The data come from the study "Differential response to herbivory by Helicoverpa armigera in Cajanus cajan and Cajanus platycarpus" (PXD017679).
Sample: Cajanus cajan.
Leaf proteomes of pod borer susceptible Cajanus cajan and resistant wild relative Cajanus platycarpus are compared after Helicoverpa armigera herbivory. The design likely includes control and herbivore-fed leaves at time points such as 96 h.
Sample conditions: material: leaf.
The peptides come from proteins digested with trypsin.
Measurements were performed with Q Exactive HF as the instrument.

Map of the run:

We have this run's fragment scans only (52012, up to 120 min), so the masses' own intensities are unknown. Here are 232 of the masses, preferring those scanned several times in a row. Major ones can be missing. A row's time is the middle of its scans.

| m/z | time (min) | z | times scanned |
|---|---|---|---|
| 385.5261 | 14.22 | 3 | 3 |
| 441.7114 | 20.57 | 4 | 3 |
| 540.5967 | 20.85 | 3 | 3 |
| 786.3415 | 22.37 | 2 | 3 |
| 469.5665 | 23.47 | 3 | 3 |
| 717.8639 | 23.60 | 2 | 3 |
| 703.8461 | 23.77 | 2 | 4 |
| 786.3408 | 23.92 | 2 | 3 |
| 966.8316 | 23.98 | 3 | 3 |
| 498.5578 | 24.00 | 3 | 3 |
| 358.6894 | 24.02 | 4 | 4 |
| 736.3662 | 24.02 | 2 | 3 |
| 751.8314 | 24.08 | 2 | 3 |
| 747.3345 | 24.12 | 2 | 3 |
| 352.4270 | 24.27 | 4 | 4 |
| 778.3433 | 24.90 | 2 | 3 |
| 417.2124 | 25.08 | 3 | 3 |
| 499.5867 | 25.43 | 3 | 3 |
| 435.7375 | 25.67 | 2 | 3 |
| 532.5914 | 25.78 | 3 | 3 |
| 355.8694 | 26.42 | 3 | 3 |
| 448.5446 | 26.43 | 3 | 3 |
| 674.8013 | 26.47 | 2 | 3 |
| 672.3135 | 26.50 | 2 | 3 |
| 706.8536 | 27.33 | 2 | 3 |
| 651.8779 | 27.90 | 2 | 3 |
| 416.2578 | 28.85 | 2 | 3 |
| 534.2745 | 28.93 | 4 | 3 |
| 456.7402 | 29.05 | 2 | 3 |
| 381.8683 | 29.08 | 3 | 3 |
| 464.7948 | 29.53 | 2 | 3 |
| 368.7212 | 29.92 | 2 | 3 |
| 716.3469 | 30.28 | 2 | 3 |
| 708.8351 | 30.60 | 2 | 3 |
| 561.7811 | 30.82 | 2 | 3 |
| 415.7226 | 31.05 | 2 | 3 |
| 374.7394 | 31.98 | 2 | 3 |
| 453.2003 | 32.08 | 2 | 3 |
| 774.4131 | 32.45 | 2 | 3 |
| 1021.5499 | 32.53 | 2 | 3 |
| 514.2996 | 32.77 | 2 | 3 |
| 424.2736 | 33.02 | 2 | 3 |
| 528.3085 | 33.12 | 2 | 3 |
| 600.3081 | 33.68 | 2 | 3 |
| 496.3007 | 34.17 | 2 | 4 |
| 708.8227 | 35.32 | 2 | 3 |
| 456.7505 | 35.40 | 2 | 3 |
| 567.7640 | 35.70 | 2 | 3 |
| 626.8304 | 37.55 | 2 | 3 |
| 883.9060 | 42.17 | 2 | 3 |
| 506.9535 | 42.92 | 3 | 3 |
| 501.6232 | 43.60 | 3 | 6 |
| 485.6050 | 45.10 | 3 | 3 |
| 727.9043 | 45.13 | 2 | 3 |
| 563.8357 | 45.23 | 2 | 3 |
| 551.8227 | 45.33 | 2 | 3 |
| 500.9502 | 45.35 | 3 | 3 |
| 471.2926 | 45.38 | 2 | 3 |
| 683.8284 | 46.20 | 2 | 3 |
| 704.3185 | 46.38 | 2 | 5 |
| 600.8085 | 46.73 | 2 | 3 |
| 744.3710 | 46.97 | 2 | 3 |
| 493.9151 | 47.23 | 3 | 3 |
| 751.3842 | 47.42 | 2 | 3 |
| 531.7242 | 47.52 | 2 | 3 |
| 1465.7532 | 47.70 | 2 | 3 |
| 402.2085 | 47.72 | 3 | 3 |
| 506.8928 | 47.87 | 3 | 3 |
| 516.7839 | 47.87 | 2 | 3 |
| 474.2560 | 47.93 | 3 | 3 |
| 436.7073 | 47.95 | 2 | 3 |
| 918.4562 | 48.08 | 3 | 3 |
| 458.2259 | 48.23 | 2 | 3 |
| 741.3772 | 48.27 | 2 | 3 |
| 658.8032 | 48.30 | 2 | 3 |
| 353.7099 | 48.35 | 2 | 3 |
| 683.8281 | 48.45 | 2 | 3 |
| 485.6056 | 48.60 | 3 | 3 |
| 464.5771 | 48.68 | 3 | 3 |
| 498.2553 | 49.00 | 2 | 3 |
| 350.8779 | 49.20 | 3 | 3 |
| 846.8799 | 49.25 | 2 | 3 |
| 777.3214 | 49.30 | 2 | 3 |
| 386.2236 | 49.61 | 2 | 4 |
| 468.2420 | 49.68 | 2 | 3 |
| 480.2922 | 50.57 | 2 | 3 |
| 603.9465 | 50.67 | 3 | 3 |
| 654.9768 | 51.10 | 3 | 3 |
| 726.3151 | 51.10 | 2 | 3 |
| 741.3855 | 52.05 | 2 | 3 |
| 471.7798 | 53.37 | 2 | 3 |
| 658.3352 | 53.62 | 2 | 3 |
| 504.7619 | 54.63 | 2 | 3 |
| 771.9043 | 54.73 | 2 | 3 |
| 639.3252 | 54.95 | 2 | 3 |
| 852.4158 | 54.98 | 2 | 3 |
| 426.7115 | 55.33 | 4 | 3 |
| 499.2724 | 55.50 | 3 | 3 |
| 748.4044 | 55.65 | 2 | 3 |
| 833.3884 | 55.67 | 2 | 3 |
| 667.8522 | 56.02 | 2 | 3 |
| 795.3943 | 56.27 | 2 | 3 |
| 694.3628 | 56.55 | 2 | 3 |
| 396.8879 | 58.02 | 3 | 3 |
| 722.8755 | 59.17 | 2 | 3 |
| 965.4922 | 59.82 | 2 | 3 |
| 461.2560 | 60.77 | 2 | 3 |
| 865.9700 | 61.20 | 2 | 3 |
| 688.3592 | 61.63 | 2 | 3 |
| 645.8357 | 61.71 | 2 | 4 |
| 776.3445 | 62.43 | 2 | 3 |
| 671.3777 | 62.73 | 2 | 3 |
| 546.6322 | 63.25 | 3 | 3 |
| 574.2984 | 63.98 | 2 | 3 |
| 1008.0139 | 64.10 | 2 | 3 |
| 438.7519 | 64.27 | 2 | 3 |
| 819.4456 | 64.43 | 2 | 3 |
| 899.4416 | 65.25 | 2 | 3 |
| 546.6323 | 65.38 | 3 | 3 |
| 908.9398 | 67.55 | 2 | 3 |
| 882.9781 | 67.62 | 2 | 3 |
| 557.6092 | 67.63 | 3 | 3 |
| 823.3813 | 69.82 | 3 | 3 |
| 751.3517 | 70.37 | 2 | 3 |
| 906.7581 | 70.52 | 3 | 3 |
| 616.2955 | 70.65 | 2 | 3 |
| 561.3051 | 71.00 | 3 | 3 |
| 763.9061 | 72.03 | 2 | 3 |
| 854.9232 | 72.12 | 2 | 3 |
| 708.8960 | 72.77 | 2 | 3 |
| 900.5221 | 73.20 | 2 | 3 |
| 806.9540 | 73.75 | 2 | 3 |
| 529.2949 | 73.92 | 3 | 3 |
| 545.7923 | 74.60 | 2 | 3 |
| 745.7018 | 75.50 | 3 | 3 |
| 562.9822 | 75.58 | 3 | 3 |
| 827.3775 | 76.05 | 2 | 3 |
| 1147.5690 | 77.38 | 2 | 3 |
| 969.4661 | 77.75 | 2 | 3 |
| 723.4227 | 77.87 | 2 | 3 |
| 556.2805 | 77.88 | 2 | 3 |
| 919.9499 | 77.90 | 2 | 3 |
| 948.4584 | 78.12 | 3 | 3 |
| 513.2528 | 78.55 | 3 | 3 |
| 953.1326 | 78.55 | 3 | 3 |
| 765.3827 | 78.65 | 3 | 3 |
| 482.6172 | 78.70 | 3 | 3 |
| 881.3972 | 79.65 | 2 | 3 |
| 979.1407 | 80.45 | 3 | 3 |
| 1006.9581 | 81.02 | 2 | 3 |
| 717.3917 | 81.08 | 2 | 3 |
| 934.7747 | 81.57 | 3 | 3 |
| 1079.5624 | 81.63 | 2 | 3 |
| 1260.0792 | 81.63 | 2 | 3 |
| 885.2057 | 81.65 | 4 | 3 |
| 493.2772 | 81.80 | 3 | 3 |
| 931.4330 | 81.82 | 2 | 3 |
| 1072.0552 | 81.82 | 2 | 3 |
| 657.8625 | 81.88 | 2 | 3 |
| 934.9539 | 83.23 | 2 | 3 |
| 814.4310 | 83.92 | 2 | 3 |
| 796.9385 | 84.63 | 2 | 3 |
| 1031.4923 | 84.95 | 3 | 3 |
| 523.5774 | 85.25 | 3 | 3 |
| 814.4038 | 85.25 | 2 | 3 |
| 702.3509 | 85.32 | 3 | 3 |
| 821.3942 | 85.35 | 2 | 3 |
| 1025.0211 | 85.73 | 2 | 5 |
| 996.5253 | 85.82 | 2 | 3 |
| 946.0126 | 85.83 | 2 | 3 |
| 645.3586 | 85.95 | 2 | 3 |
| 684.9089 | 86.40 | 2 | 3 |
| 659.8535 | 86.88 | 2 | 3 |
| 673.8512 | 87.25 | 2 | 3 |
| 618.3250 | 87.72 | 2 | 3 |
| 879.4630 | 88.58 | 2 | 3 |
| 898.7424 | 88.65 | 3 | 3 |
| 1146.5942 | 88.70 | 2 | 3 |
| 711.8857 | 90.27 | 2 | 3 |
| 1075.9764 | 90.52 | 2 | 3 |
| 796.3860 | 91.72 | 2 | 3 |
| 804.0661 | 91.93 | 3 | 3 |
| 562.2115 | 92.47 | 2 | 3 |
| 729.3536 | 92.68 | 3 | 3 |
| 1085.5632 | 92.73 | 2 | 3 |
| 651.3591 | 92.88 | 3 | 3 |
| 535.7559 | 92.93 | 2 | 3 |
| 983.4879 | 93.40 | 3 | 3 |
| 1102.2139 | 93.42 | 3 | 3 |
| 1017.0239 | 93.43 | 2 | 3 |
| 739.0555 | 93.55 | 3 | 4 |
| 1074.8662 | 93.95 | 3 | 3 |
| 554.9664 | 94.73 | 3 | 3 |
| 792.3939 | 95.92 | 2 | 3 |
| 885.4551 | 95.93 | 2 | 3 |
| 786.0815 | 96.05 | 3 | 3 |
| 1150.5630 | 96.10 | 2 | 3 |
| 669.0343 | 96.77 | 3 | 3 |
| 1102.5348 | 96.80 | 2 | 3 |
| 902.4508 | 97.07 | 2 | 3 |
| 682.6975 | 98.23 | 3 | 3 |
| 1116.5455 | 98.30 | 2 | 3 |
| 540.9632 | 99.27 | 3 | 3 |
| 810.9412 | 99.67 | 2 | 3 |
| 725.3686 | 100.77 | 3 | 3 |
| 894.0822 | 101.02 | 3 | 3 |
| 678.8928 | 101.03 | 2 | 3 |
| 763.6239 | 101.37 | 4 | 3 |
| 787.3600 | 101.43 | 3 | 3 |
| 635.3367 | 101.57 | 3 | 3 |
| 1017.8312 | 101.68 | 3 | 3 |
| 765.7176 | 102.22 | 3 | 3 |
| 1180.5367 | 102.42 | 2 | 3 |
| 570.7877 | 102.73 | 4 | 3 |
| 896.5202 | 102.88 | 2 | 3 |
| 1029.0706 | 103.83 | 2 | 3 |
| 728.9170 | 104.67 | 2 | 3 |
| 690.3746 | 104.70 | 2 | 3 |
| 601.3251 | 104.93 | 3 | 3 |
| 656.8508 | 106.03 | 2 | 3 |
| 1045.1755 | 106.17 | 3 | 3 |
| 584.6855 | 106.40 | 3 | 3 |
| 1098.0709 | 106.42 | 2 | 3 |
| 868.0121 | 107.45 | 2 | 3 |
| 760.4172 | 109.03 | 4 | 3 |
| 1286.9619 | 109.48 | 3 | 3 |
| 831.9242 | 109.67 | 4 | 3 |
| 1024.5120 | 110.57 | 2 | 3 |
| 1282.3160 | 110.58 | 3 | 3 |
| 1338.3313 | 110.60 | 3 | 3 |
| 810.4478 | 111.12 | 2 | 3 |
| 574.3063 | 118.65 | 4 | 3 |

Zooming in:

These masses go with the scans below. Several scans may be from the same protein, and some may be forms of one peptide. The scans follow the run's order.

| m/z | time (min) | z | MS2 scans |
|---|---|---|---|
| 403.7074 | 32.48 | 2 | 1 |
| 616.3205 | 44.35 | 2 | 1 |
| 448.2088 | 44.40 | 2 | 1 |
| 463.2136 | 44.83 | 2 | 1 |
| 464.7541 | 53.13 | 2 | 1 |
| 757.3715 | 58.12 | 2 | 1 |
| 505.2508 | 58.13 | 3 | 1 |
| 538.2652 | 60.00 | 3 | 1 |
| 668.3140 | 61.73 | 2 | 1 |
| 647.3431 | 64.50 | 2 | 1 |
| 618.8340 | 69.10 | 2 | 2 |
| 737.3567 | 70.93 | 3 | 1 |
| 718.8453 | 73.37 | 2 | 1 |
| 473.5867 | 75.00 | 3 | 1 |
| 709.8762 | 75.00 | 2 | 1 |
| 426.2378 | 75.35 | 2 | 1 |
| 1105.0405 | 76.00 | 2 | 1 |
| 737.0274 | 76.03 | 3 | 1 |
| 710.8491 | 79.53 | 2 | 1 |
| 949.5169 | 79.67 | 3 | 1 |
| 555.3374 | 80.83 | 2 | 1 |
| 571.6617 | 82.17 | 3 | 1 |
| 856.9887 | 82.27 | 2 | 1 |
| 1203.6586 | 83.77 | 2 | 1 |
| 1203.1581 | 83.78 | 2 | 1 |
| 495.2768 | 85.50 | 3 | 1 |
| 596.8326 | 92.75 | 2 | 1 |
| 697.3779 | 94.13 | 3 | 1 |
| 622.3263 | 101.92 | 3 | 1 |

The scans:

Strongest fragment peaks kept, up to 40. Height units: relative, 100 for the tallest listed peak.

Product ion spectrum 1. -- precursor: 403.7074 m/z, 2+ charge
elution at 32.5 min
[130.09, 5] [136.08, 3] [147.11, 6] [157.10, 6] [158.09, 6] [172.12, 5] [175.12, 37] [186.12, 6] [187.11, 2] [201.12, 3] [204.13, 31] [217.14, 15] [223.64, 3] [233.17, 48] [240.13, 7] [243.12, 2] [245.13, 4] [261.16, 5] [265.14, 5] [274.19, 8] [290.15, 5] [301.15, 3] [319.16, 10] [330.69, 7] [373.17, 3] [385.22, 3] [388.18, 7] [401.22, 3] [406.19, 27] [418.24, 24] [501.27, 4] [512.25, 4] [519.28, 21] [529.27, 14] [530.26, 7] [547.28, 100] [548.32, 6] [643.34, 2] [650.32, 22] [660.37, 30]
Likeliest peptide: GVMLSDGK (99%)
Source protein: alcohol dehydrogenase (KK1_020941, A0A151UBN7)
Ion assignments: y1-NH3 130.09, y1 147.11, b2 157.10, y2-H2O 186.12, y2-NH3 187.11, y2 204.13, y3-H2O 301.15, y3 319.16, internal-LSDG 373.17, y4-H2O 388.18, y4 406.19, y5-H2O 501.27, y5 519.28, y6 650.32

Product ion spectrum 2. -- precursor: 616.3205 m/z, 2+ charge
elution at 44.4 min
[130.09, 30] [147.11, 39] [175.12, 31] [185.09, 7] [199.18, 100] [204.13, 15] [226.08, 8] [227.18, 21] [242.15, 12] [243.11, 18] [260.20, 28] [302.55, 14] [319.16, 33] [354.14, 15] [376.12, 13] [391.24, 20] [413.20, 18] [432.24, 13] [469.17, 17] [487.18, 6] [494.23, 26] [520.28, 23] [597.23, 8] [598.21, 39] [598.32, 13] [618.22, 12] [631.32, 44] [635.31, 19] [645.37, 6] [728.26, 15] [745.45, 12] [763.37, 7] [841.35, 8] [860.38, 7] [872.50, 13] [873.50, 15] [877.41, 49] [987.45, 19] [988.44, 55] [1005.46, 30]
Likeliest peptide: LIQNQDEMIK (99%)
Source protein: ADP/ATP translocase (KK1_029474, A0A151S1Z6)
Ion assignments: y1-NH3 130.09, y1 147.11, a2 199.18, b2 227.18, internal-IQ 242.15, internal-QN 243.11, y2 260.20, internal-DEM 376.12, y3 391.24, internal-NQDE 487.18, y8-H2O 2+ 494.23, y4 520.28, y5 635.31, y6 763.37, y7-NH3 860.38, y7 877.41, y8-H2O 987.45, y8-NH3 988.44, y8 1005.46

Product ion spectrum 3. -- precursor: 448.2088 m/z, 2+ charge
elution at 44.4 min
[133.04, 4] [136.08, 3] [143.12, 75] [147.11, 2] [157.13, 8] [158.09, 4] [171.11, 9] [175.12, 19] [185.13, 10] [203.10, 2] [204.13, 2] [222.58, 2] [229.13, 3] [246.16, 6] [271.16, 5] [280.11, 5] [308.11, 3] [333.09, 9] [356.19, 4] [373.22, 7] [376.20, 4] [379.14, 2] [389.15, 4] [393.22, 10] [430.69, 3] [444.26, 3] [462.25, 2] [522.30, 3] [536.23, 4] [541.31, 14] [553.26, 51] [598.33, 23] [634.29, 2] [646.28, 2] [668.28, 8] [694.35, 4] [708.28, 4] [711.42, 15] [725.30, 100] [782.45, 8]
Likeliest peptide: GIGDC[Carbamidomethyl]FAR (99%)
Source protein: a variant or close relative of ADP/ATP translocase (KK1_029474, A0A151S1Z6)
Ion assignments: immonium C(cam) 133.04, a2 143.12, y1-NH3 158.09, b2 171.11, y1 175.12, y2-NH3 229.13, y2 246.16, internal-C[Carbamidomethyl]F-CO 280.11, internal-C[Carbamidomethyl]F 308.11, internal-GDC[Carbamidomethyl] 333.09, y3-NH3 376.20, internal-C[Carbamidomethyl]FA 379.14, y3 393.22, y4-NH3 536.23, y4 553.26, y5 668.28, y6-NH3 708.28, y6 725.30

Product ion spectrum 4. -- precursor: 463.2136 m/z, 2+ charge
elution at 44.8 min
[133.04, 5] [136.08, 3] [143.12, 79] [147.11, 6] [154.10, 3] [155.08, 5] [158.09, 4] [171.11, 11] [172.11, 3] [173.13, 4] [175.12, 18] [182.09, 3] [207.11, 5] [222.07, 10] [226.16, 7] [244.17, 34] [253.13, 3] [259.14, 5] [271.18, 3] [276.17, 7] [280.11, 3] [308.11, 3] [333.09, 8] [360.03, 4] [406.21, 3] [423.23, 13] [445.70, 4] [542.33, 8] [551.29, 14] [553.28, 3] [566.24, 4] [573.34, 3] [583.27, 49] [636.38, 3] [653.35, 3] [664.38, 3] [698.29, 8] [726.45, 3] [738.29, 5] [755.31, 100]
Likeliest peptide: GIGDC[Carbamidomethyl]FTR (99%)
Source protein: a variant or close relative of ADP/ATP translocase (KK1_029474, A0A151S1Z6)
Ion assignments: immonium C(cam) 133.04, a2 143.12, y1-NH3 158.09, b2 171.11, y1 175.12, y2-NH3 259.14, y2 276.17, internal-C[Carbamidomethyl]F-CO 280.11, internal-C[Carbamidomethyl]F 308.11, internal-GDC[Carbamidomethyl] 333.09, y3-NH3 406.21, y3 423.23, y4-NH3 566.24, y4 583.27, y5 698.29, y6-NH3 738.29, y6 755.31

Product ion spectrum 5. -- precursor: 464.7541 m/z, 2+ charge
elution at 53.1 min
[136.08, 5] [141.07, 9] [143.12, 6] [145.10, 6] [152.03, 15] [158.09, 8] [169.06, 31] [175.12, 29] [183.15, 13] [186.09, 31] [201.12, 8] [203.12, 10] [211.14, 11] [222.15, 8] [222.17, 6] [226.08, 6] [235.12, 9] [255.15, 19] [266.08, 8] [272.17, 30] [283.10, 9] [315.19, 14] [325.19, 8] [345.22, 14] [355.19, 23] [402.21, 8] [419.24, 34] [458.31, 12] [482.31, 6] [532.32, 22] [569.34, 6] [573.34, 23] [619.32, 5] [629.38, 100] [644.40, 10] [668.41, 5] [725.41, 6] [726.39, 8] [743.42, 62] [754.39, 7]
Likeliest peptide: GQNPLFPR (99%)
Source protein: alcohol dehydrogenase (KK1_020941, A0A151UBN7)
Ion assignments: a2 158.09, b2-NH3 169.06, y1 175.12, internal-PL-CO 183.15, b2 186.09, internal-PL 211.14, y2-NH3 255.15, y2 272.17, b3-NH3 283.10, y5 2+ 315.19, internal-NPL 325.19, y3-NH3 402.21, y3 419.24, y4 532.32, y5 629.38, y6-NH3 726.39, y6 743.42, b7 754.39

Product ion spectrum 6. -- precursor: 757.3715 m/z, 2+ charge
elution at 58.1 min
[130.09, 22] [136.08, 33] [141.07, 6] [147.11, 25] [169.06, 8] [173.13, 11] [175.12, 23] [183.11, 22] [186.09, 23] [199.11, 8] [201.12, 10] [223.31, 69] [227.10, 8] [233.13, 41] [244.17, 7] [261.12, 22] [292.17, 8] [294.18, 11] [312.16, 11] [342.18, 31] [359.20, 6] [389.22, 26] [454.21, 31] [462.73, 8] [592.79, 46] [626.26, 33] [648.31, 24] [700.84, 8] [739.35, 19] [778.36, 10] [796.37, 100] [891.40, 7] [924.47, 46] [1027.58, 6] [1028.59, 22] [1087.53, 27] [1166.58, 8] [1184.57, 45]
Likeliest peptide: LSEPYKGIGDC[Carbamidomethyl]FK (99%)
Source protein: ADP/ATP translocase (KK1_029474, A0A151S1Z6)
Ion assignments: y1-NH3 130.09, immonium Y 136.08, y1 147.11, a2 173.13, b2-H2O 183.11, internal-EP-CO 199.11, b2 201.12, internal-EP 227.10, internal-PY-CO 233.13, internal-PY 261.12, internal-YK 292.17, y2 294.18, b3-H2O 312.16, internal-PYK 389.22, y3 454.21, y8 2+ 462.73, y10 2+ 592.79, y5 626.26, y11-H2O 2+ 648.31, y12 2+ 700.84, y6 739.35, y7-H2O 778.36, y7 796.37, y8 924.47, y9 1087.53, y10 1184.57

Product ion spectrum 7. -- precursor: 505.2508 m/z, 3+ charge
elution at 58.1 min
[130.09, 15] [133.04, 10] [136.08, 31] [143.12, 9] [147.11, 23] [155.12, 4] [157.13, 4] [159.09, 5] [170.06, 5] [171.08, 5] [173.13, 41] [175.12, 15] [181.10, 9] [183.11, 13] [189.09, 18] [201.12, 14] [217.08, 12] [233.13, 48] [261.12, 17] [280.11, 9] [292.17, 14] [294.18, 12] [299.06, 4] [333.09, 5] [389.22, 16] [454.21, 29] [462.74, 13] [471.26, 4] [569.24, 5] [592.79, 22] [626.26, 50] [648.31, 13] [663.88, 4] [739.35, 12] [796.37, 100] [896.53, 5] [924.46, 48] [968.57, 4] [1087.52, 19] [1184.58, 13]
Same neutral mass as scan 6, in a different charge state and at about the same time. Shared peaks include that scan's y5, y6, y7, y8, y8 2+, y9, y10 and y10 2+.
Likeliest peptide: LSEPYKGIGDC[Carbamidomethyl]FK (99%)
Source protein: ADP/ATP translocase (KK1_029474, A0A151S1Z6)
Ion assignments: y1-NH3 130.09, immonium C(cam) 133.04, immonium Y 136.08, y1 147.11, a2 173.13, b2-H2O 183.11, internal-SE-CO 189.09, b2 201.12, internal-SE 217.08, internal-PY-CO 233.13, internal-PY 261.12, internal-YK 292.17, y2 294.18, internal-GDC[Carbamidomethyl] 333.09, internal-PYK 389.22, y3 454.21, y8 2+ 462.74, y4 569.24, y10 2+ 592.79, y5 626.26, y11-H2O 2+ 648.31, y6 739.35, y7 796.37, y8 924.46, y9 1087.52, y10 1184.58

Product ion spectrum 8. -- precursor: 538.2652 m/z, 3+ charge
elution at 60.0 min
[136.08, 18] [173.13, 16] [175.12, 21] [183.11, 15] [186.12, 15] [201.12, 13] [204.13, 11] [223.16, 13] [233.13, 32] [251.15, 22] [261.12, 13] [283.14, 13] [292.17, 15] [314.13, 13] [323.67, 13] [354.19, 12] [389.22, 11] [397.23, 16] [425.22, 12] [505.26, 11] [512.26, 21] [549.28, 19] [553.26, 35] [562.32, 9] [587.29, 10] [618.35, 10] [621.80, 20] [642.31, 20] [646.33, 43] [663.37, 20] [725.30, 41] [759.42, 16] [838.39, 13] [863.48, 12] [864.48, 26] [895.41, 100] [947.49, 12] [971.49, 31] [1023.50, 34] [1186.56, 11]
Compared with scan 3, this peptide measures about 717.37 Da heavier. Shared peaks include scan 3's y1, y4 and y6.
Likeliest peptide: LSEPYKGIGDC[Carbamidomethyl]FAR (99%)
Source protein: a variant or close relative of ADP/ATP translocase (KK1_029474, A0A151S1Z6)
Ion assignments: immonium Y 136.08, a2 173.13, y1 175.12, b2-H2O 183.11, internal-KG 186.12, b2 201.12, internal-PY-CO 233.13, internal-PY 261.12, internal-YK 292.17, internal-SEP 314.13, internal-PYK 389.22, y9 2+ 512.26, y4 553.26, y11 2+ 642.31, y6 725.30, y7 838.39, y8 895.41, y9 1023.50, y10 1186.56

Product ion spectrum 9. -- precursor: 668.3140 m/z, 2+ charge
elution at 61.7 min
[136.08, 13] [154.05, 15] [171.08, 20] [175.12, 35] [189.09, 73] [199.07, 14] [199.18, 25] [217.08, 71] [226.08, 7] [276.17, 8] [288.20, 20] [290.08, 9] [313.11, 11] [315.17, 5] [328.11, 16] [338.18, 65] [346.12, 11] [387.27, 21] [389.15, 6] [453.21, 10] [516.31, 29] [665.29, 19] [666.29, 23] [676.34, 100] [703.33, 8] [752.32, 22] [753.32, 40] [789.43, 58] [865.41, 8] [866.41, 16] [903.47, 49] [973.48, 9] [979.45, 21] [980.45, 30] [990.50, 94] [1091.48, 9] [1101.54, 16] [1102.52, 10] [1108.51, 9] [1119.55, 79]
Likeliest peptide: SEESNLC[Carbamidomethyl]EVLR (99%)
Source protein: alcohol dehydrogenase (KK1_020941, A0A151UBN7)
Ion assignments: y1 175.12, a2 189.09, b2-H2O 199.07, b2 217.08, y2 288.20, internal-C[Carbamidomethyl]E 290.08, internal-SNL 315.17, b3-H2O 328.11, b3 346.12, y3 387.27, internal-C[Carbamidomethyl]EV 389.15, y4 516.31, y5 676.34, y6 789.43, y7 903.47, y8-NH3 973.48, y8 990.50, y9-H2O 1101.54, y9-NH3 1102.52, y9 1119.55

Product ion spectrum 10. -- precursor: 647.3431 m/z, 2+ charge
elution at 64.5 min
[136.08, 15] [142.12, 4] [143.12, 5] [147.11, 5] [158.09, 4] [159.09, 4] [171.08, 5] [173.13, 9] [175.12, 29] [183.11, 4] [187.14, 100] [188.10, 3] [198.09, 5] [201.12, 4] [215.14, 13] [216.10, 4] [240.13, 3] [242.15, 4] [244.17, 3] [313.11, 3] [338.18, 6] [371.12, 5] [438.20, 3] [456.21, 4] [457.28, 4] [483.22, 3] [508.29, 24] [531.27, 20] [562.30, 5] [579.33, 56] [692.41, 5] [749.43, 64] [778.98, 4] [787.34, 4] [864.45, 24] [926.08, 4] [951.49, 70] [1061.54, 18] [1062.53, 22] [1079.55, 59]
Likeliest peptide: TIQSDGIAGLYR (99%)
Source protein: a variant or close relative of ADP/ATP translocase (KK1_029474, A0A151S1Z6)
Ion assignments: immonium Y 136.08, y1-NH3 158.09, y1 175.12, a2 187.14, internal-QS-CO 188.10, internal-QS-H2O 198.09, b2 215.14, internal-QS 216.10, internal-IQ 242.15, y2 338.18, y4 508.29, y10-H2O 2+ 531.27, y5-NH3 562.30, y5 579.33, y6 692.41, y7 749.43, y8 864.45, y9 951.49, y10-H2O 1061.54, y10-NH3 1062.53, y10 1079.55

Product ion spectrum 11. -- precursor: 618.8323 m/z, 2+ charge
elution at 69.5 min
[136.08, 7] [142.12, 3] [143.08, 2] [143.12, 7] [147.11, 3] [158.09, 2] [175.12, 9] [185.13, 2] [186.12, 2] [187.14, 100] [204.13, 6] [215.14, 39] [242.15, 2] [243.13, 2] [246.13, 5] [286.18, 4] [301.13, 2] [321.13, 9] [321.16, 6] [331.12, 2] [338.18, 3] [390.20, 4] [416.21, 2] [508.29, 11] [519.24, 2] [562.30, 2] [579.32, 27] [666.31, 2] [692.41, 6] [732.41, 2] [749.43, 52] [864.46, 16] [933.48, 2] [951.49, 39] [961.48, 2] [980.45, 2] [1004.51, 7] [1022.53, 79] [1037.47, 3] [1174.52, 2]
Likeliest peptide: no peptide assigned

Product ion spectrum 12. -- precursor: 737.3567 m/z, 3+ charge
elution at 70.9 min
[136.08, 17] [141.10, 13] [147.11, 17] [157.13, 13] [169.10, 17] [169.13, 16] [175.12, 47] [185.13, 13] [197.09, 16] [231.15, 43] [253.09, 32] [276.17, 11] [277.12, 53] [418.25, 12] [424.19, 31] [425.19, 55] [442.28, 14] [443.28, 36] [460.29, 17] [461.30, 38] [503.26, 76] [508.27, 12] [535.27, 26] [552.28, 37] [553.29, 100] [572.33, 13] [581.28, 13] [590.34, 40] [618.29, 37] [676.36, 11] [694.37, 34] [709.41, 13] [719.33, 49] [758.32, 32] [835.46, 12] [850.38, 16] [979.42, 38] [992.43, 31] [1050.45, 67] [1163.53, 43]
Likeliest peptide: DHDKPVQQVIAEMTN[Deamidated]GGVDR (45%) / DHDKPVQQVLAEMTN[Deamidated]GGVDR (45%)
The I/L forms fit the peaks equally well.
Source protein: alcohol dehydrogenase (KK1_020941, A0A151UBN7)
Ion assignments, taking the likeliest candidate: y1 175.12, b2 253.09, y5 503.26, y6 618.29, y7 719.33, y8 850.38, y9 979.42, y10 1050.45, y11 1163.53

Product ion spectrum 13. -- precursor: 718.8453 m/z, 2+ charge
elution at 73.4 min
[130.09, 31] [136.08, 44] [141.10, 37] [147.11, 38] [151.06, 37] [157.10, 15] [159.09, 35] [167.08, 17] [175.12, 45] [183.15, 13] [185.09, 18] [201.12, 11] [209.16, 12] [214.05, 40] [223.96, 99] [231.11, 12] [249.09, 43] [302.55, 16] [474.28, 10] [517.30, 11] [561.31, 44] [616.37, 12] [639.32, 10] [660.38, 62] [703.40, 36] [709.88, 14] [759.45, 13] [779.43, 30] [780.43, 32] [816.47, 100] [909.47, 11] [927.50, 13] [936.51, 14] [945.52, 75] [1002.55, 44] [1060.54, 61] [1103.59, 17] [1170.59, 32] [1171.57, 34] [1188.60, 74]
Likeliest peptide: TM[Oxidation]QDEGVVSLWR (99%)
Source protein: ADP/ATP translocase (KK1_029474, A0A151S1Z6)
Ion assignments: internal-GV 157.10, immonium W 159.09, y1 175.12, b2-CH4SO 185.09, internal-SL 201.12, b2 249.09, y3 474.28, y4 561.31, y5 660.38, y6 759.45, y7 816.47, y8-H2O 927.50, y8 945.52, y9 1060.54, y10-H2O 1170.59, y10-NH3 1171.57, y10 1188.60

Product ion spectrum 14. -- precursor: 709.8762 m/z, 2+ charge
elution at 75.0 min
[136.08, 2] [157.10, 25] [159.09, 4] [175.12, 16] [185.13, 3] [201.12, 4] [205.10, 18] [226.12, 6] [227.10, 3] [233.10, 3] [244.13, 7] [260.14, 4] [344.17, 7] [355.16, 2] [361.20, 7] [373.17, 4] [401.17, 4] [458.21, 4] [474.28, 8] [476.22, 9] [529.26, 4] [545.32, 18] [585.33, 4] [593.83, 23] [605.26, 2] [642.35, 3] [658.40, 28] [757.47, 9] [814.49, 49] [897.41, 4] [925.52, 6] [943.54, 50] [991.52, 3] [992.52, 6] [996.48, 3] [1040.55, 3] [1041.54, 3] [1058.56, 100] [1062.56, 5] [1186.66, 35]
Likeliest peptide: TMKDEGVIALWR (99%)
Source protein: a variant or close relative of ADP/ATP translocase (KK1_029474, A0A151S1Z6)
Ion assignments: internal-GV 157.10, immonium W 159.09, y1 175.12, internal-IA 185.13, a2 205.10, b2 233.10, internal-KD 244.13, internal-MK 260.14, y2-NH3 344.17, internal-KDE-H2O 355.16, y2 361.20, internal-KDE 373.17, internal-DEGV 401.17, b4-H2O 458.21, y3 474.28, b4 476.22, y4 545.32, y10 2+ 593.83, b5 605.26, y5 658.40, y6 757.47, y7 814.49, y8-H2O 925.52, y8 943.54, b10-H2O 1040.55, b10 1058.56, y10 1186.66

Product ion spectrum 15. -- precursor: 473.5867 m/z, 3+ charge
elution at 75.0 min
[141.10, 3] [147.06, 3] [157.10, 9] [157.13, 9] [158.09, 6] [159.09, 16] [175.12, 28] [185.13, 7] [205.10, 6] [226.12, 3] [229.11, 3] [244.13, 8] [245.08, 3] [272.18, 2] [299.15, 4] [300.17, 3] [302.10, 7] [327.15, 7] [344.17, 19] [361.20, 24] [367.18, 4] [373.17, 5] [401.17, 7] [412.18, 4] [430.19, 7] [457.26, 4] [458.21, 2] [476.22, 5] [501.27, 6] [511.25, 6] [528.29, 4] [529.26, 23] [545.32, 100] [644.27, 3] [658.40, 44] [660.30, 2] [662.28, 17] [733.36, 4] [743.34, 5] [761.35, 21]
The same neutral mass as scan 14, in a different charge state and at about the same time. Recurring here: scan 14's b4, y1, y2, y4 and y5.
Likeliest peptide: TMKDEGVIALWR (99%)
Source protein: a variant or close relative of ADP/ATP translocase (KK1_029474, A0A151S1Z6)
Ion assignments: internal-GV 157.10, internal-IA-CO 157.13, y1-NH3 158.09, immonium W 159.09, y1 175.12, internal-IA 185.13, a2 205.10, internal-KD 244.13, internal-DE 245.08, internal-LW-CO 272.18, internal-LW 300.17, internal-DEG 302.10, y2-NH3 344.17, y2 361.20, internal-KDE 373.17, internal-DEGV 401.17, internal-KDEG 430.19, y3-NH3 457.26, b4-H2O 458.21, b4 476.22, y4-NH3 528.29, y4 545.32, b6-H2O 644.27, y5 658.40, b6 662.28, a7 733.36, b7-H2O 743.34, b7 761.35

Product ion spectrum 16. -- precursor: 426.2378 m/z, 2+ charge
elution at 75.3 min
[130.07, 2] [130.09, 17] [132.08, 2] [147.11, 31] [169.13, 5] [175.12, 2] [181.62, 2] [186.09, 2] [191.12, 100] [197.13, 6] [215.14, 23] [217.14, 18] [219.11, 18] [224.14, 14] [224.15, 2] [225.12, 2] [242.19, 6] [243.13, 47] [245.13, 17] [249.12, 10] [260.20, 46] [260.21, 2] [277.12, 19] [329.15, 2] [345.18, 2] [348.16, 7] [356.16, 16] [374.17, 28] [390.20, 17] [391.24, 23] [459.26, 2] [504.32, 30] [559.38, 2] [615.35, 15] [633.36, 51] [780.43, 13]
Likeliest peptide: AFELMLK (99%)
Source protein: alcohol dehydrogenase (KK1_020941, A0A151UBN7)
Ion assignments: y1-NH3 130.09, y1 147.11, a2 191.12, internal-EL-CO 215.14, internal-LM-CO 217.14, b2 219.11, internal-EL-H2O 225.12, y2-H2O 242.19, internal-EL 243.13, internal-LM 245.13, internal-FE-CO 249.12, y2 260.20, internal-FE 277.12, b3 348.16, internal-ELM-H2O 356.16, internal-ELM 374.17, internal-FEL 390.20, y3 391.24, y4 504.32, y5-H2O 615.35, y5 633.36, y6 780.43

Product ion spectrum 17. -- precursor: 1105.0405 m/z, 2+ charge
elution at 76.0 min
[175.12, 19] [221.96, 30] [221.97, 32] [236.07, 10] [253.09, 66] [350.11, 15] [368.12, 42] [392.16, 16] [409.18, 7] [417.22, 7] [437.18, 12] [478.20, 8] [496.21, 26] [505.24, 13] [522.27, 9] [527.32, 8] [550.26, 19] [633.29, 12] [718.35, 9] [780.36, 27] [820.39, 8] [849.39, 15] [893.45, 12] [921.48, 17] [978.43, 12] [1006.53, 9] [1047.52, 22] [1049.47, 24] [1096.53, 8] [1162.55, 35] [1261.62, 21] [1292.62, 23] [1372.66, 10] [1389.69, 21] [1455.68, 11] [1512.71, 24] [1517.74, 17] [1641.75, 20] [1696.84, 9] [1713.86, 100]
Likeliest peptide: DHDKPVQQVLAEMTNGGVDR (65%) / DHDKPVQQVIAEMTNGGVDR (30%)
The I/L forms fit the peaks equally well.
Source protein: alcohol dehydrogenase (KK1_020941, A0A151UBN7)
Ion assignments, taking the likeliest candidate: y1 175.12, b2 253.09, b3-H2O 350.11, b3 368.12, b4-H2O 478.20, b4 496.21, y7 718.35, b7 820.39, y8 849.39, y17 2+ 921.48, y9 978.43, b9 1047.52, y10 1049.47, y11 1162.55, y12 1261.62, y13-NH3 1372.66, y13 1389.69, y14 1517.74, y16-NH3 1696.84, y16 1713.86

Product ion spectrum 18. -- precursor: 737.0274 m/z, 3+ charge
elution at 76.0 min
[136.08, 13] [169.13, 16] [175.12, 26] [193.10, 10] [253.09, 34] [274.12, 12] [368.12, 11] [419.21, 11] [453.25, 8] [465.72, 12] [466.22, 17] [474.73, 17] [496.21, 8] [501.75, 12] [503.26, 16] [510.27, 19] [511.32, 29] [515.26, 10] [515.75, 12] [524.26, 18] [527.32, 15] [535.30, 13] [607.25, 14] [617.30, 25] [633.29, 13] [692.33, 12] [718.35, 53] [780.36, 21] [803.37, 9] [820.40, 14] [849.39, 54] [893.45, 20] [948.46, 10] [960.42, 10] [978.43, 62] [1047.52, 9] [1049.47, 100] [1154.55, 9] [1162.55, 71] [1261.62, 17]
Likeliest peptide: DHDKPVQQVLAEMTNGGVDR (65%) / DHDKPVQQVIAEMTNGGVDR (30%)
The I/L forms fit the peaks equally well.
Source protein: alcohol dehydrogenase (KK1_020941, A0A151UBN7)
Ion assignments, taking the likeliest candidate: y1 175.12, b2 253.09, b3 368.12, internal-PVQQ 453.25, b8-H2O 2+ 465.72, b8-NH3 2+ 466.22, b8 2+ 474.73, b4 496.21, y5 503.26, b9-H2O 2+ 515.26, b9-NH3 2+ 515.75, b9 2+ 524.26, y6 617.30, b6 692.33, y7 718.35, b7-NH3 803.37, b7 820.40, y8 849.39, b8 948.46, y9-H2O 960.42, y9 978.43, b9 1047.52, y10 1049.47, y11 1162.55, y12 1261.62

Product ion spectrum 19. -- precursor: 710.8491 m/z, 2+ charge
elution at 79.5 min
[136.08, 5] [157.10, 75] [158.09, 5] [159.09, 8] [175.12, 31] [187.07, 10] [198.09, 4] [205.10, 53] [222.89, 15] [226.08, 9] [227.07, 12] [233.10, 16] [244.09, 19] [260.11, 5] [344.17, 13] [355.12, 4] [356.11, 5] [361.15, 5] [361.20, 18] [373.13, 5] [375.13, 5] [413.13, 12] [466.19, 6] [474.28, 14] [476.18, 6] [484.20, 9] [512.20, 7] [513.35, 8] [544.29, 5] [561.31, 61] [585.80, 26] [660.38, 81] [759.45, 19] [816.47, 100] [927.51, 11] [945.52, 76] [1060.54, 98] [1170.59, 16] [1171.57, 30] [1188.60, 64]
Compared with scan 13, the neutral mass is about 15.99 Da lighter. Recurring here: scan 13's y3, y4, y5, y6, y7, y8, y9 and y10. Moved by the same mass: scan 13's b2 to 233.10.
Likeliest peptide: TMQDEGVVSLWR (99%)
Source protein: ADP/ATP translocase (KK1_029474, A0A151S1Z6)
Ion assignments: internal-GV 157.10, y1-NH3 158.09, immonium W 159.09, y1 175.12, internal-EG 187.07, a2 205.10, b2 233.10, internal-QD 244.09, internal-MQ 260.11, y2-NH3 344.17, internal-QDE-H2O 355.12, b3 361.15, y2 361.20, internal-QDE 373.13, internal-MQD 375.13, y3 474.28, b4 476.18, y4-NH3 544.29, y4 561.31, y10-H2O 2+ 585.80, y5 660.38, y6 759.45, y7 816.47, y8-H2O 927.51, y8 945.52, y9 1060.54, y10-H2O 1170.59, y10-NH3 1171.57, y10 1188.60

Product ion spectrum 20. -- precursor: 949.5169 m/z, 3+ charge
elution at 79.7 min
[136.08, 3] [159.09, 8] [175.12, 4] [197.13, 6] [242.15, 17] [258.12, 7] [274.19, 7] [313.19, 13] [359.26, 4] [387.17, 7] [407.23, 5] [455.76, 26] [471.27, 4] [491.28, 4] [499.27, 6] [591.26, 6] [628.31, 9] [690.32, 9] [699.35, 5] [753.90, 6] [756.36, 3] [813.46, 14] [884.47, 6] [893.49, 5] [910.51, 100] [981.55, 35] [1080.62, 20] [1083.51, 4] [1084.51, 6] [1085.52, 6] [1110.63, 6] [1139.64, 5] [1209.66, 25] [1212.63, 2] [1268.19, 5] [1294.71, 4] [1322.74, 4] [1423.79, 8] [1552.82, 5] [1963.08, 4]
Likeliest peptide: AAVAWEAGKPLSIETIEVAPPQKGEVR (99%)
Source protein: alcohol dehydrogenase (KK1_020941, A0A151UBN7)
Ion assignments: immonium W 159.09, y1 175.12, b3 242.15, internal-AW 258.12, y2 274.19, b4 313.19, internal-AWE 387.17, y7 2+ 407.23, y8 2+ 455.76, a5 471.27, y9 2+ 491.28, b5 499.27, b6 628.31, b7 699.35, b15-H2O 2+ 753.90, b8 756.36, y7 813.46, b9 884.47, y8-NH3 893.49, y8 910.51, y9 981.55, y10 1080.62, y11 1209.66, b13 1294.71, y12 1322.74, y13 1423.79, y14 1552.82, y18 1963.08

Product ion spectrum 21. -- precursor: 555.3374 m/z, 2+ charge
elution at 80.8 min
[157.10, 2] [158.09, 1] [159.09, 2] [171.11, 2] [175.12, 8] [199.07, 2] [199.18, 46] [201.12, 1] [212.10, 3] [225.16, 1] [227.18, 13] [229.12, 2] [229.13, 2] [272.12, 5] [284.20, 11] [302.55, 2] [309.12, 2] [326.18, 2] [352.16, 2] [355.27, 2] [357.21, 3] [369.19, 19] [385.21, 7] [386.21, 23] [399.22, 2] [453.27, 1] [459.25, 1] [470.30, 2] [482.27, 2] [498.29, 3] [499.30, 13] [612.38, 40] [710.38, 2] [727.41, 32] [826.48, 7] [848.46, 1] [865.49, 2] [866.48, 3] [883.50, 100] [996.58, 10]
Likeliest peptide: IIGVDLLPNR (99%)
Source protein: alcohol dehydrogenase (KK1_020941, A0A151UBN7)
Ion assignments: internal-GV 157.10, y1-NH3 158.09, internal-IG 171.11, y1 175.12, a2 199.18, internal-DL-CO 201.12, internal-PN 212.10, b2 227.18, internal-DL 229.12, internal-GVD 272.12, b3 284.20, y3-NH3 369.19, internal-IGVD 385.21, y3 386.21, a5 470.30, y4-NH3 482.27, b5 498.29, y4 499.30, y5 612.38, y6-NH3 710.38, y6 727.41, y7 826.48, y8-H2O 865.49, y8-NH3 866.48, y8 883.50, y9 996.58

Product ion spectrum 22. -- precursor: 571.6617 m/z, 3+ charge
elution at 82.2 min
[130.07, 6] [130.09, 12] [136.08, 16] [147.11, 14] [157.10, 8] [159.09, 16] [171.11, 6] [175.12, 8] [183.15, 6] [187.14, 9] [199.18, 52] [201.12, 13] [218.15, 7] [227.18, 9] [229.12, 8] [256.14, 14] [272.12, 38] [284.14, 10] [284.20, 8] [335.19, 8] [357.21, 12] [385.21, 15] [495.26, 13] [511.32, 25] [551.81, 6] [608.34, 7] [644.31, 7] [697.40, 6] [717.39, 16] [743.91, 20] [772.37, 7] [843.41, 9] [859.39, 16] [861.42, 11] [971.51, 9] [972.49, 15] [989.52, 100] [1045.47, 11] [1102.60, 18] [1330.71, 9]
Relative to scan 21, the neutral mass is about 603.30 Da heavier. The peaks in common include scan 21's b2 and b3. Moved by the same mass: scan 21's y3 to 989.52 (y8 here), y4 to 1102.60 (y9 here), y6 to 1330.71 (y11 here).
Likeliest peptide: IIGVDLLPNRFEQAK (99%)
Source protein: alcohol dehydrogenase (KK1_020941, A0A151UBN7)
Ion assignments: y1-NH3 130.09, y1 147.11, internal-GV 157.10, internal-IG 171.11, a2 199.18, y2-NH3 201.12, y2 218.15, b2 227.18, internal-DL 229.12, internal-GVD 272.12, b3 284.20, internal-IGVD 385.21, y8 2+ 495.26, y9 2+ 551.81, y10 2+ 608.34, internal-PNRFE 644.31, y13 2+ 743.91, internal-PNRFEQ 772.37, y8-H2O 971.51, y8-NH3 972.49, y8 989.52, y9 1102.60, y11 1330.71

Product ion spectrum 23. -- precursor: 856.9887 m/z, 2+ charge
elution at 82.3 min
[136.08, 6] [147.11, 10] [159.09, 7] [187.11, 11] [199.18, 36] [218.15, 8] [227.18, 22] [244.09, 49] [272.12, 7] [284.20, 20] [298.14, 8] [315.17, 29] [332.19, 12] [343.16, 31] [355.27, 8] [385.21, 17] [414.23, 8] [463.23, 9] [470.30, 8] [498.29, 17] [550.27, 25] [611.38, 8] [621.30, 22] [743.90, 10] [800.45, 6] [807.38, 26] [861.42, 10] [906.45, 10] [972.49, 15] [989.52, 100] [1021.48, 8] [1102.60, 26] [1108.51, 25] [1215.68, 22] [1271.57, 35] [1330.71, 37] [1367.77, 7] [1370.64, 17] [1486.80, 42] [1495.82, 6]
The same neutral mass as scan 22, in a different charge state and at about the same time. Shared peaks include scan 22's b2, b3, y1, y2, y8, y9, y11 and y13 2+.
Likeliest peptide: IIGVDLLPNRFEQAK (99%)
Source protein: alcohol dehydrogenase (KK1_020941, A0A151UBN7)
Ion assignments: y1 147.11, a2 199.18, y2 218.15, b2 227.18, internal-GVD 272.12, b3 284.20, internal-IGVD 385.21, a5 470.30, b5 498.29, b6 611.38, y13 2+ 743.90, y14 2+ 800.45, y8-NH3 972.49, y8 989.52, y9 1102.60, y10 1215.68, y11 1330.71, b12 1367.77, y13 1486.80, b13 1495.82
Looks chimeric with: GADVVYSDVWASMGQK, charge 2, m/z 856.90; its peaks: b3 244.09, y3 332.19, b4 343.16, y4 463.23, y5 550.27, y6 621.30, y7 807.38, y8 906.45, y9 1021.48, y10 1108.51, y11 1271.57, y12 1370.64

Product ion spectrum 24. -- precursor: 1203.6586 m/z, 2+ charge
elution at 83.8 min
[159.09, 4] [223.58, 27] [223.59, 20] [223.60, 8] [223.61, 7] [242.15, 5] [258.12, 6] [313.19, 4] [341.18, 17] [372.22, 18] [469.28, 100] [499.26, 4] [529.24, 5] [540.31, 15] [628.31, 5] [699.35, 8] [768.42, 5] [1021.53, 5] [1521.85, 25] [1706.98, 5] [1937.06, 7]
Likeliest peptide: AAVAWEAGKPLSIETIEVAPPQK as its M+1 isotope (90%)
Source protein: alcohol dehydrogenase (KK1_020941, A0A151UBN7)
Ion assignments: immonium W 159.09, b3 242.15, internal-AW 258.12, b4 313.19, y3 372.22, y4 469.28, b5 499.26, y5 540.31, b6 628.31, b7 699.35, y7 768.42, y14 1521.85, y16 1706.98

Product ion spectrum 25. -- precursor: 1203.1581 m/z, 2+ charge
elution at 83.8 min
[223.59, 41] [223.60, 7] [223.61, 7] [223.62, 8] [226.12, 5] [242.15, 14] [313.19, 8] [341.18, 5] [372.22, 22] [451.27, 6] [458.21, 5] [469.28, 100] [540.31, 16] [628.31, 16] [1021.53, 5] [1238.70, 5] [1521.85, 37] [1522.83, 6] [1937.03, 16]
Against scan 20, this peptide measures about 441.23 Da lighter. The peaks in common include that scan's b3, b4 and b6. Moved by the same mass: scan 20's y7 to 372.22 (y3 here), y8 to 469.28 (y4 here), y9 to 540.31 (y5 here), y18 to 1521.85 (y14 here).
Likeliest peptide: AAVAWEAGKPLSIETIEVAPPQK (90%)
Source protein: alcohol dehydrogenase (KK1_020941, A0A151UBN7)
Ion assignments: internal-PQ 226.12, b3 242.15, b4 313.19, y3 372.22, y4-H2O 451.27, internal-AWEA 458.21, y4 469.28, y5 540.31, b6 628.31, y14 1521.85, b19 1937.03

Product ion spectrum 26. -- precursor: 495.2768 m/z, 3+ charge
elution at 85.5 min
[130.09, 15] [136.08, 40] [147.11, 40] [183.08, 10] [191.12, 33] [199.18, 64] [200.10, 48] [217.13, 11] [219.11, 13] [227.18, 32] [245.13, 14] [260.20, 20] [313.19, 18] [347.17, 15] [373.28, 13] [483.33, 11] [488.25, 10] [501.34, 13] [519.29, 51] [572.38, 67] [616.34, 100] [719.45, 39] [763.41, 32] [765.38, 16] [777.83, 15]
Likeliest peptide: YKSSLDAFAQILK (99%)
Source protein: ADP/ATP translocase (KK1_029474, A0A151S1Z6)
Ion assignments: y1-NH3 130.09, immonium Y 136.08, y1 147.11, y2 260.20, internal-AQI 313.19, internal-FAQ 347.17, y3 373.28, y4-H2O 483.33, y4 501.34, y5 572.38, y6 719.45, b7 765.38

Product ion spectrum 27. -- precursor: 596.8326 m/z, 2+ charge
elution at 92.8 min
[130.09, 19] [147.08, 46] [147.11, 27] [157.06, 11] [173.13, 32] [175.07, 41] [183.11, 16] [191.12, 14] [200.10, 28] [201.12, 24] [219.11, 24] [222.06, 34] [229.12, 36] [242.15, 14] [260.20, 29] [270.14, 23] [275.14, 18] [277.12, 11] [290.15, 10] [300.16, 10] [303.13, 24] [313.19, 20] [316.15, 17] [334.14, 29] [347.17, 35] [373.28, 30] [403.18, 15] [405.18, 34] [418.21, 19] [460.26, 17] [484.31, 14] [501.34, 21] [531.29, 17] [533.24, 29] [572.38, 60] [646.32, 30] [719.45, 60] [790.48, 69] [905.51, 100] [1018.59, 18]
Against scan 26, this peptide measures about 291.16 Da lighter. Recurring here: scan 26's y1, y2, y3, y4, y5 and y6.
Likeliest peptide: SSLDAFAQILK (99%)
Source protein: ADP/ATP translocase (KK1_029474, A0A151S1Z6)
Ion assignments: y1-NH3 130.09, a2 147.08, y1 147.11, b2-H2O 157.06, internal-SL-CO 173.13, b2 175.07, internal-SL-H2O 183.11, internal-AF-CO 191.12, internal-AQ 200.10, internal-SL 201.12, internal-AF 219.11, internal-LD 229.12, internal-QI 242.15, y2 260.20, b3-H2O 270.14, internal-AFA 290.15, internal-LDA 300.16, internal-AQI 313.19, internal-SLD 316.15, internal-DAF 334.14, internal-FAQ 347.17, y3 373.28, b4 403.18, internal-DAFA 405.18, internal-AFAQ 418.21, internal-FAQI 460.26, y4-NH3 484.31, y4 501.34, y5 572.38, y6 719.45, y7 790.48, y8 905.51, y9 1018.59

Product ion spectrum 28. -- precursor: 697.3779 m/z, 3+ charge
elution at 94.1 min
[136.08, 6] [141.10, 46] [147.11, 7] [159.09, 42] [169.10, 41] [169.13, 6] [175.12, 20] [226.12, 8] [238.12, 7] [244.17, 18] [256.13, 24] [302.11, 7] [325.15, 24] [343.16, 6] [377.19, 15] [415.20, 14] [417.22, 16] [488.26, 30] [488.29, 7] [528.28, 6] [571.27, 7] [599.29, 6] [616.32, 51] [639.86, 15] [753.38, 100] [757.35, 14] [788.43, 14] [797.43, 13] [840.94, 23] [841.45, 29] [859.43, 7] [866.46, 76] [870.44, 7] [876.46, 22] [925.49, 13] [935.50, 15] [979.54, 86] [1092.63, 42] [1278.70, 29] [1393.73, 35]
Likeliest peptide: AGLPASSIDWLLLHQANQR (99%)
Source protein: beta-ketoacyl-[acyl-carrier-protein] synthase III (KK1_035917, A0A151RJB7)
Ion assignments: internal-PA-CO 141.10, immonium W 159.09, internal-PA 169.10, y1 175.12, internal-PAS-H2O 238.12, internal-PAS 256.13, internal-DW 302.11, internal-PASS 343.16, y6 2+ 377.19, internal-IDW 415.20, y3 417.22, y4 488.26, internal-IDWL 528.28, internal-PASSID 571.27, y5-NH3 599.29, y5 616.32, y10 2+ 639.86, y6 753.38, y13-H2O 2+ 788.43, y13 2+ 797.43, y14 2+ 840.94, y14 2+ isotope 841.45, y7 866.46, y15 2+ 876.46, y8 979.54, y9 1092.63, y10 1278.70, y11 1393.73

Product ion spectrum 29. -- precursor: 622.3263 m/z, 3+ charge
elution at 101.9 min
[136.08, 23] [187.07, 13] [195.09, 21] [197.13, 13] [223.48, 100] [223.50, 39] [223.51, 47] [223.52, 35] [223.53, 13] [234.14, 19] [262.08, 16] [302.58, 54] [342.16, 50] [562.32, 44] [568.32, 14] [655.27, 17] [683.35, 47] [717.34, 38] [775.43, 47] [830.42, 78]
Likeliest peptide: GHFLIDFLM[Oxidation]GGVSAAVSK (90%)
Source protein: ADP/ATP translocase (KK1_029474, A0A151S1Z6)
Ion assignments: b2 195.09, y2 234.14, internal-M[Oxidation]GG 262.08, b3 342.16, y6 562.32, b5 568.32, b6 683.35, y9 775.43, b7 830.42

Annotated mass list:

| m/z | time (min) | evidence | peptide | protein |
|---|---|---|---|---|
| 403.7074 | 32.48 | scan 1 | GVMLSDGK | alcohol dehydrogenase (A0A151UBN7) |
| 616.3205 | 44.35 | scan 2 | LIQNQDEMIK | ADP/ATP translocase (A0A151S1Z6) |
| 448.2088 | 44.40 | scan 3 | GIGDC[Carbamidomethyl]FAR | a variant or close relative of ADP/ATP translocase (A0A151S1Z6) |
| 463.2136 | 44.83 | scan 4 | GIGDC[Carbamidomethyl]FTR | a variant or close relative of ADP/ATP translocase (A0A151S1Z6) |
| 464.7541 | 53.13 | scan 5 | GQNPLFPR | alcohol dehydrogenase (A0A151UBN7) |
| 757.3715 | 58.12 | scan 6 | LSEPYKGIGDC[Carbamidomethyl]FK | ADP/ATP translocase (A0A151S1Z6) |
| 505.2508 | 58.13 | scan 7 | LSEPYKGIGDC[Carbamidomethyl]FK | ADP/ATP translocase (A0A151S1Z6) |
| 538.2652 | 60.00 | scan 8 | LSEPYKGIGDC[Carbamidomethyl]FAR | a variant or close relative of ADP/ATP translocase (A0A151S1Z6) |
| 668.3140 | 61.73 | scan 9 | SEESNLC[Carbamidomethyl]EVLR | alcohol dehydrogenase (A0A151UBN7) |
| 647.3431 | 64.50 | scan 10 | TIQSDGIAGLYR | a variant or close relative of ADP/ATP translocase (A0A151S1Z6) |
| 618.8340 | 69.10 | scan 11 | unlabelled | - |
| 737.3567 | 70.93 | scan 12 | DHDKPVQQVIAEMTN[Deamidated]GGVDR (I or L uncertain) | alcohol dehydrogenase (A0A151UBN7) |
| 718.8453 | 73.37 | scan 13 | TM[Oxidation]QDEGVVSLWR | ADP/ATP translocase (A0A151S1Z6) |
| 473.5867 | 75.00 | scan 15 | TMKDEGVIALWR | a variant or close relative of ADP/ATP translocase (A0A151S1Z6) |
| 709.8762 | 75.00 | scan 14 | TMKDEGVIALWR | a variant or close relative of ADP/ATP translocase (A0A151S1Z6) |
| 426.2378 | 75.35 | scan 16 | AFELMLK | alcohol dehydrogenase (A0A151UBN7) |
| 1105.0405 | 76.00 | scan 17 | DHDKPVQQVLAEMTNGGVDR (I or L uncertain) | alcohol dehydrogenase (A0A151UBN7) |
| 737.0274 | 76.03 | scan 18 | DHDKPVQQVLAEMTNGGVDR (I or L uncertain) | alcohol dehydrogenase (A0A151UBN7) |
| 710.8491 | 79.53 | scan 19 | TMQDEGVVSLWR | ADP/ATP translocase (A0A151S1Z6) |
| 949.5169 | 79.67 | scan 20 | AAVAWEAGKPLSIETIEVAPPQKGEVR | alcohol dehydrogenase (A0A151UBN7) |
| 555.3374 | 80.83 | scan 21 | IIGVDLLPNR | alcohol dehydrogenase (A0A151UBN7) |
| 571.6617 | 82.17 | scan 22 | IIGVDLLPNRFEQAK | alcohol dehydrogenase (A0A151UBN7) |
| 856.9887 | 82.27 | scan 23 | IIGVDLLPNRFEQAK | alcohol dehydrogenase (A0A151UBN7) |
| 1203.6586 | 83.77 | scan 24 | AAVAWEAGKPLSIETIEVAPPQK as its M+1 isotope | alcohol dehydrogenase (A0A151UBN7) |
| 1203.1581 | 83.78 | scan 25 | AAVAWEAGKPLSIETIEVAPPQK | alcohol dehydrogenase (A0A151UBN7) |
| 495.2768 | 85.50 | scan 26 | YKSSLDAFAQILK | ADP/ATP translocase (A0A151S1Z6) |
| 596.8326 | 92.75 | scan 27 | SSLDAFAQILK | ADP/ATP translocase (A0A151S1Z6) |
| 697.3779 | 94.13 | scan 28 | AGLPASSIDWLLLHQANQR | beta-ketoacyl-[acyl-carrier-protein] synthase III (A0A151RJB7) |
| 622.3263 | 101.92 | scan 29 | GHFLIDFLM[Oxidation]GGVSAAVSK | ADP/ATP translocase (A0A151S1Z6) |

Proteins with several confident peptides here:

- Scans 1, 5, 9, 12, 16, 17, 18, 20, 21, 22, 23, 24 and 25: 10 peptides of alcohol dehydrogenase (KK1_020941, A0A151UBN7). These scans cover residues 13-39, 59-66, 108-118, 124-131, 223-237, 249-268 and 325-331 of its 343 residues.
- Scans 2, 3, 4, 6, 7, 8, 10, 13, 14, 15, 19, 26, 27 and 29: 11 peptides of ADP/ATP translocase (KK1_029474, A0A151S1Z6) or of its close relatives.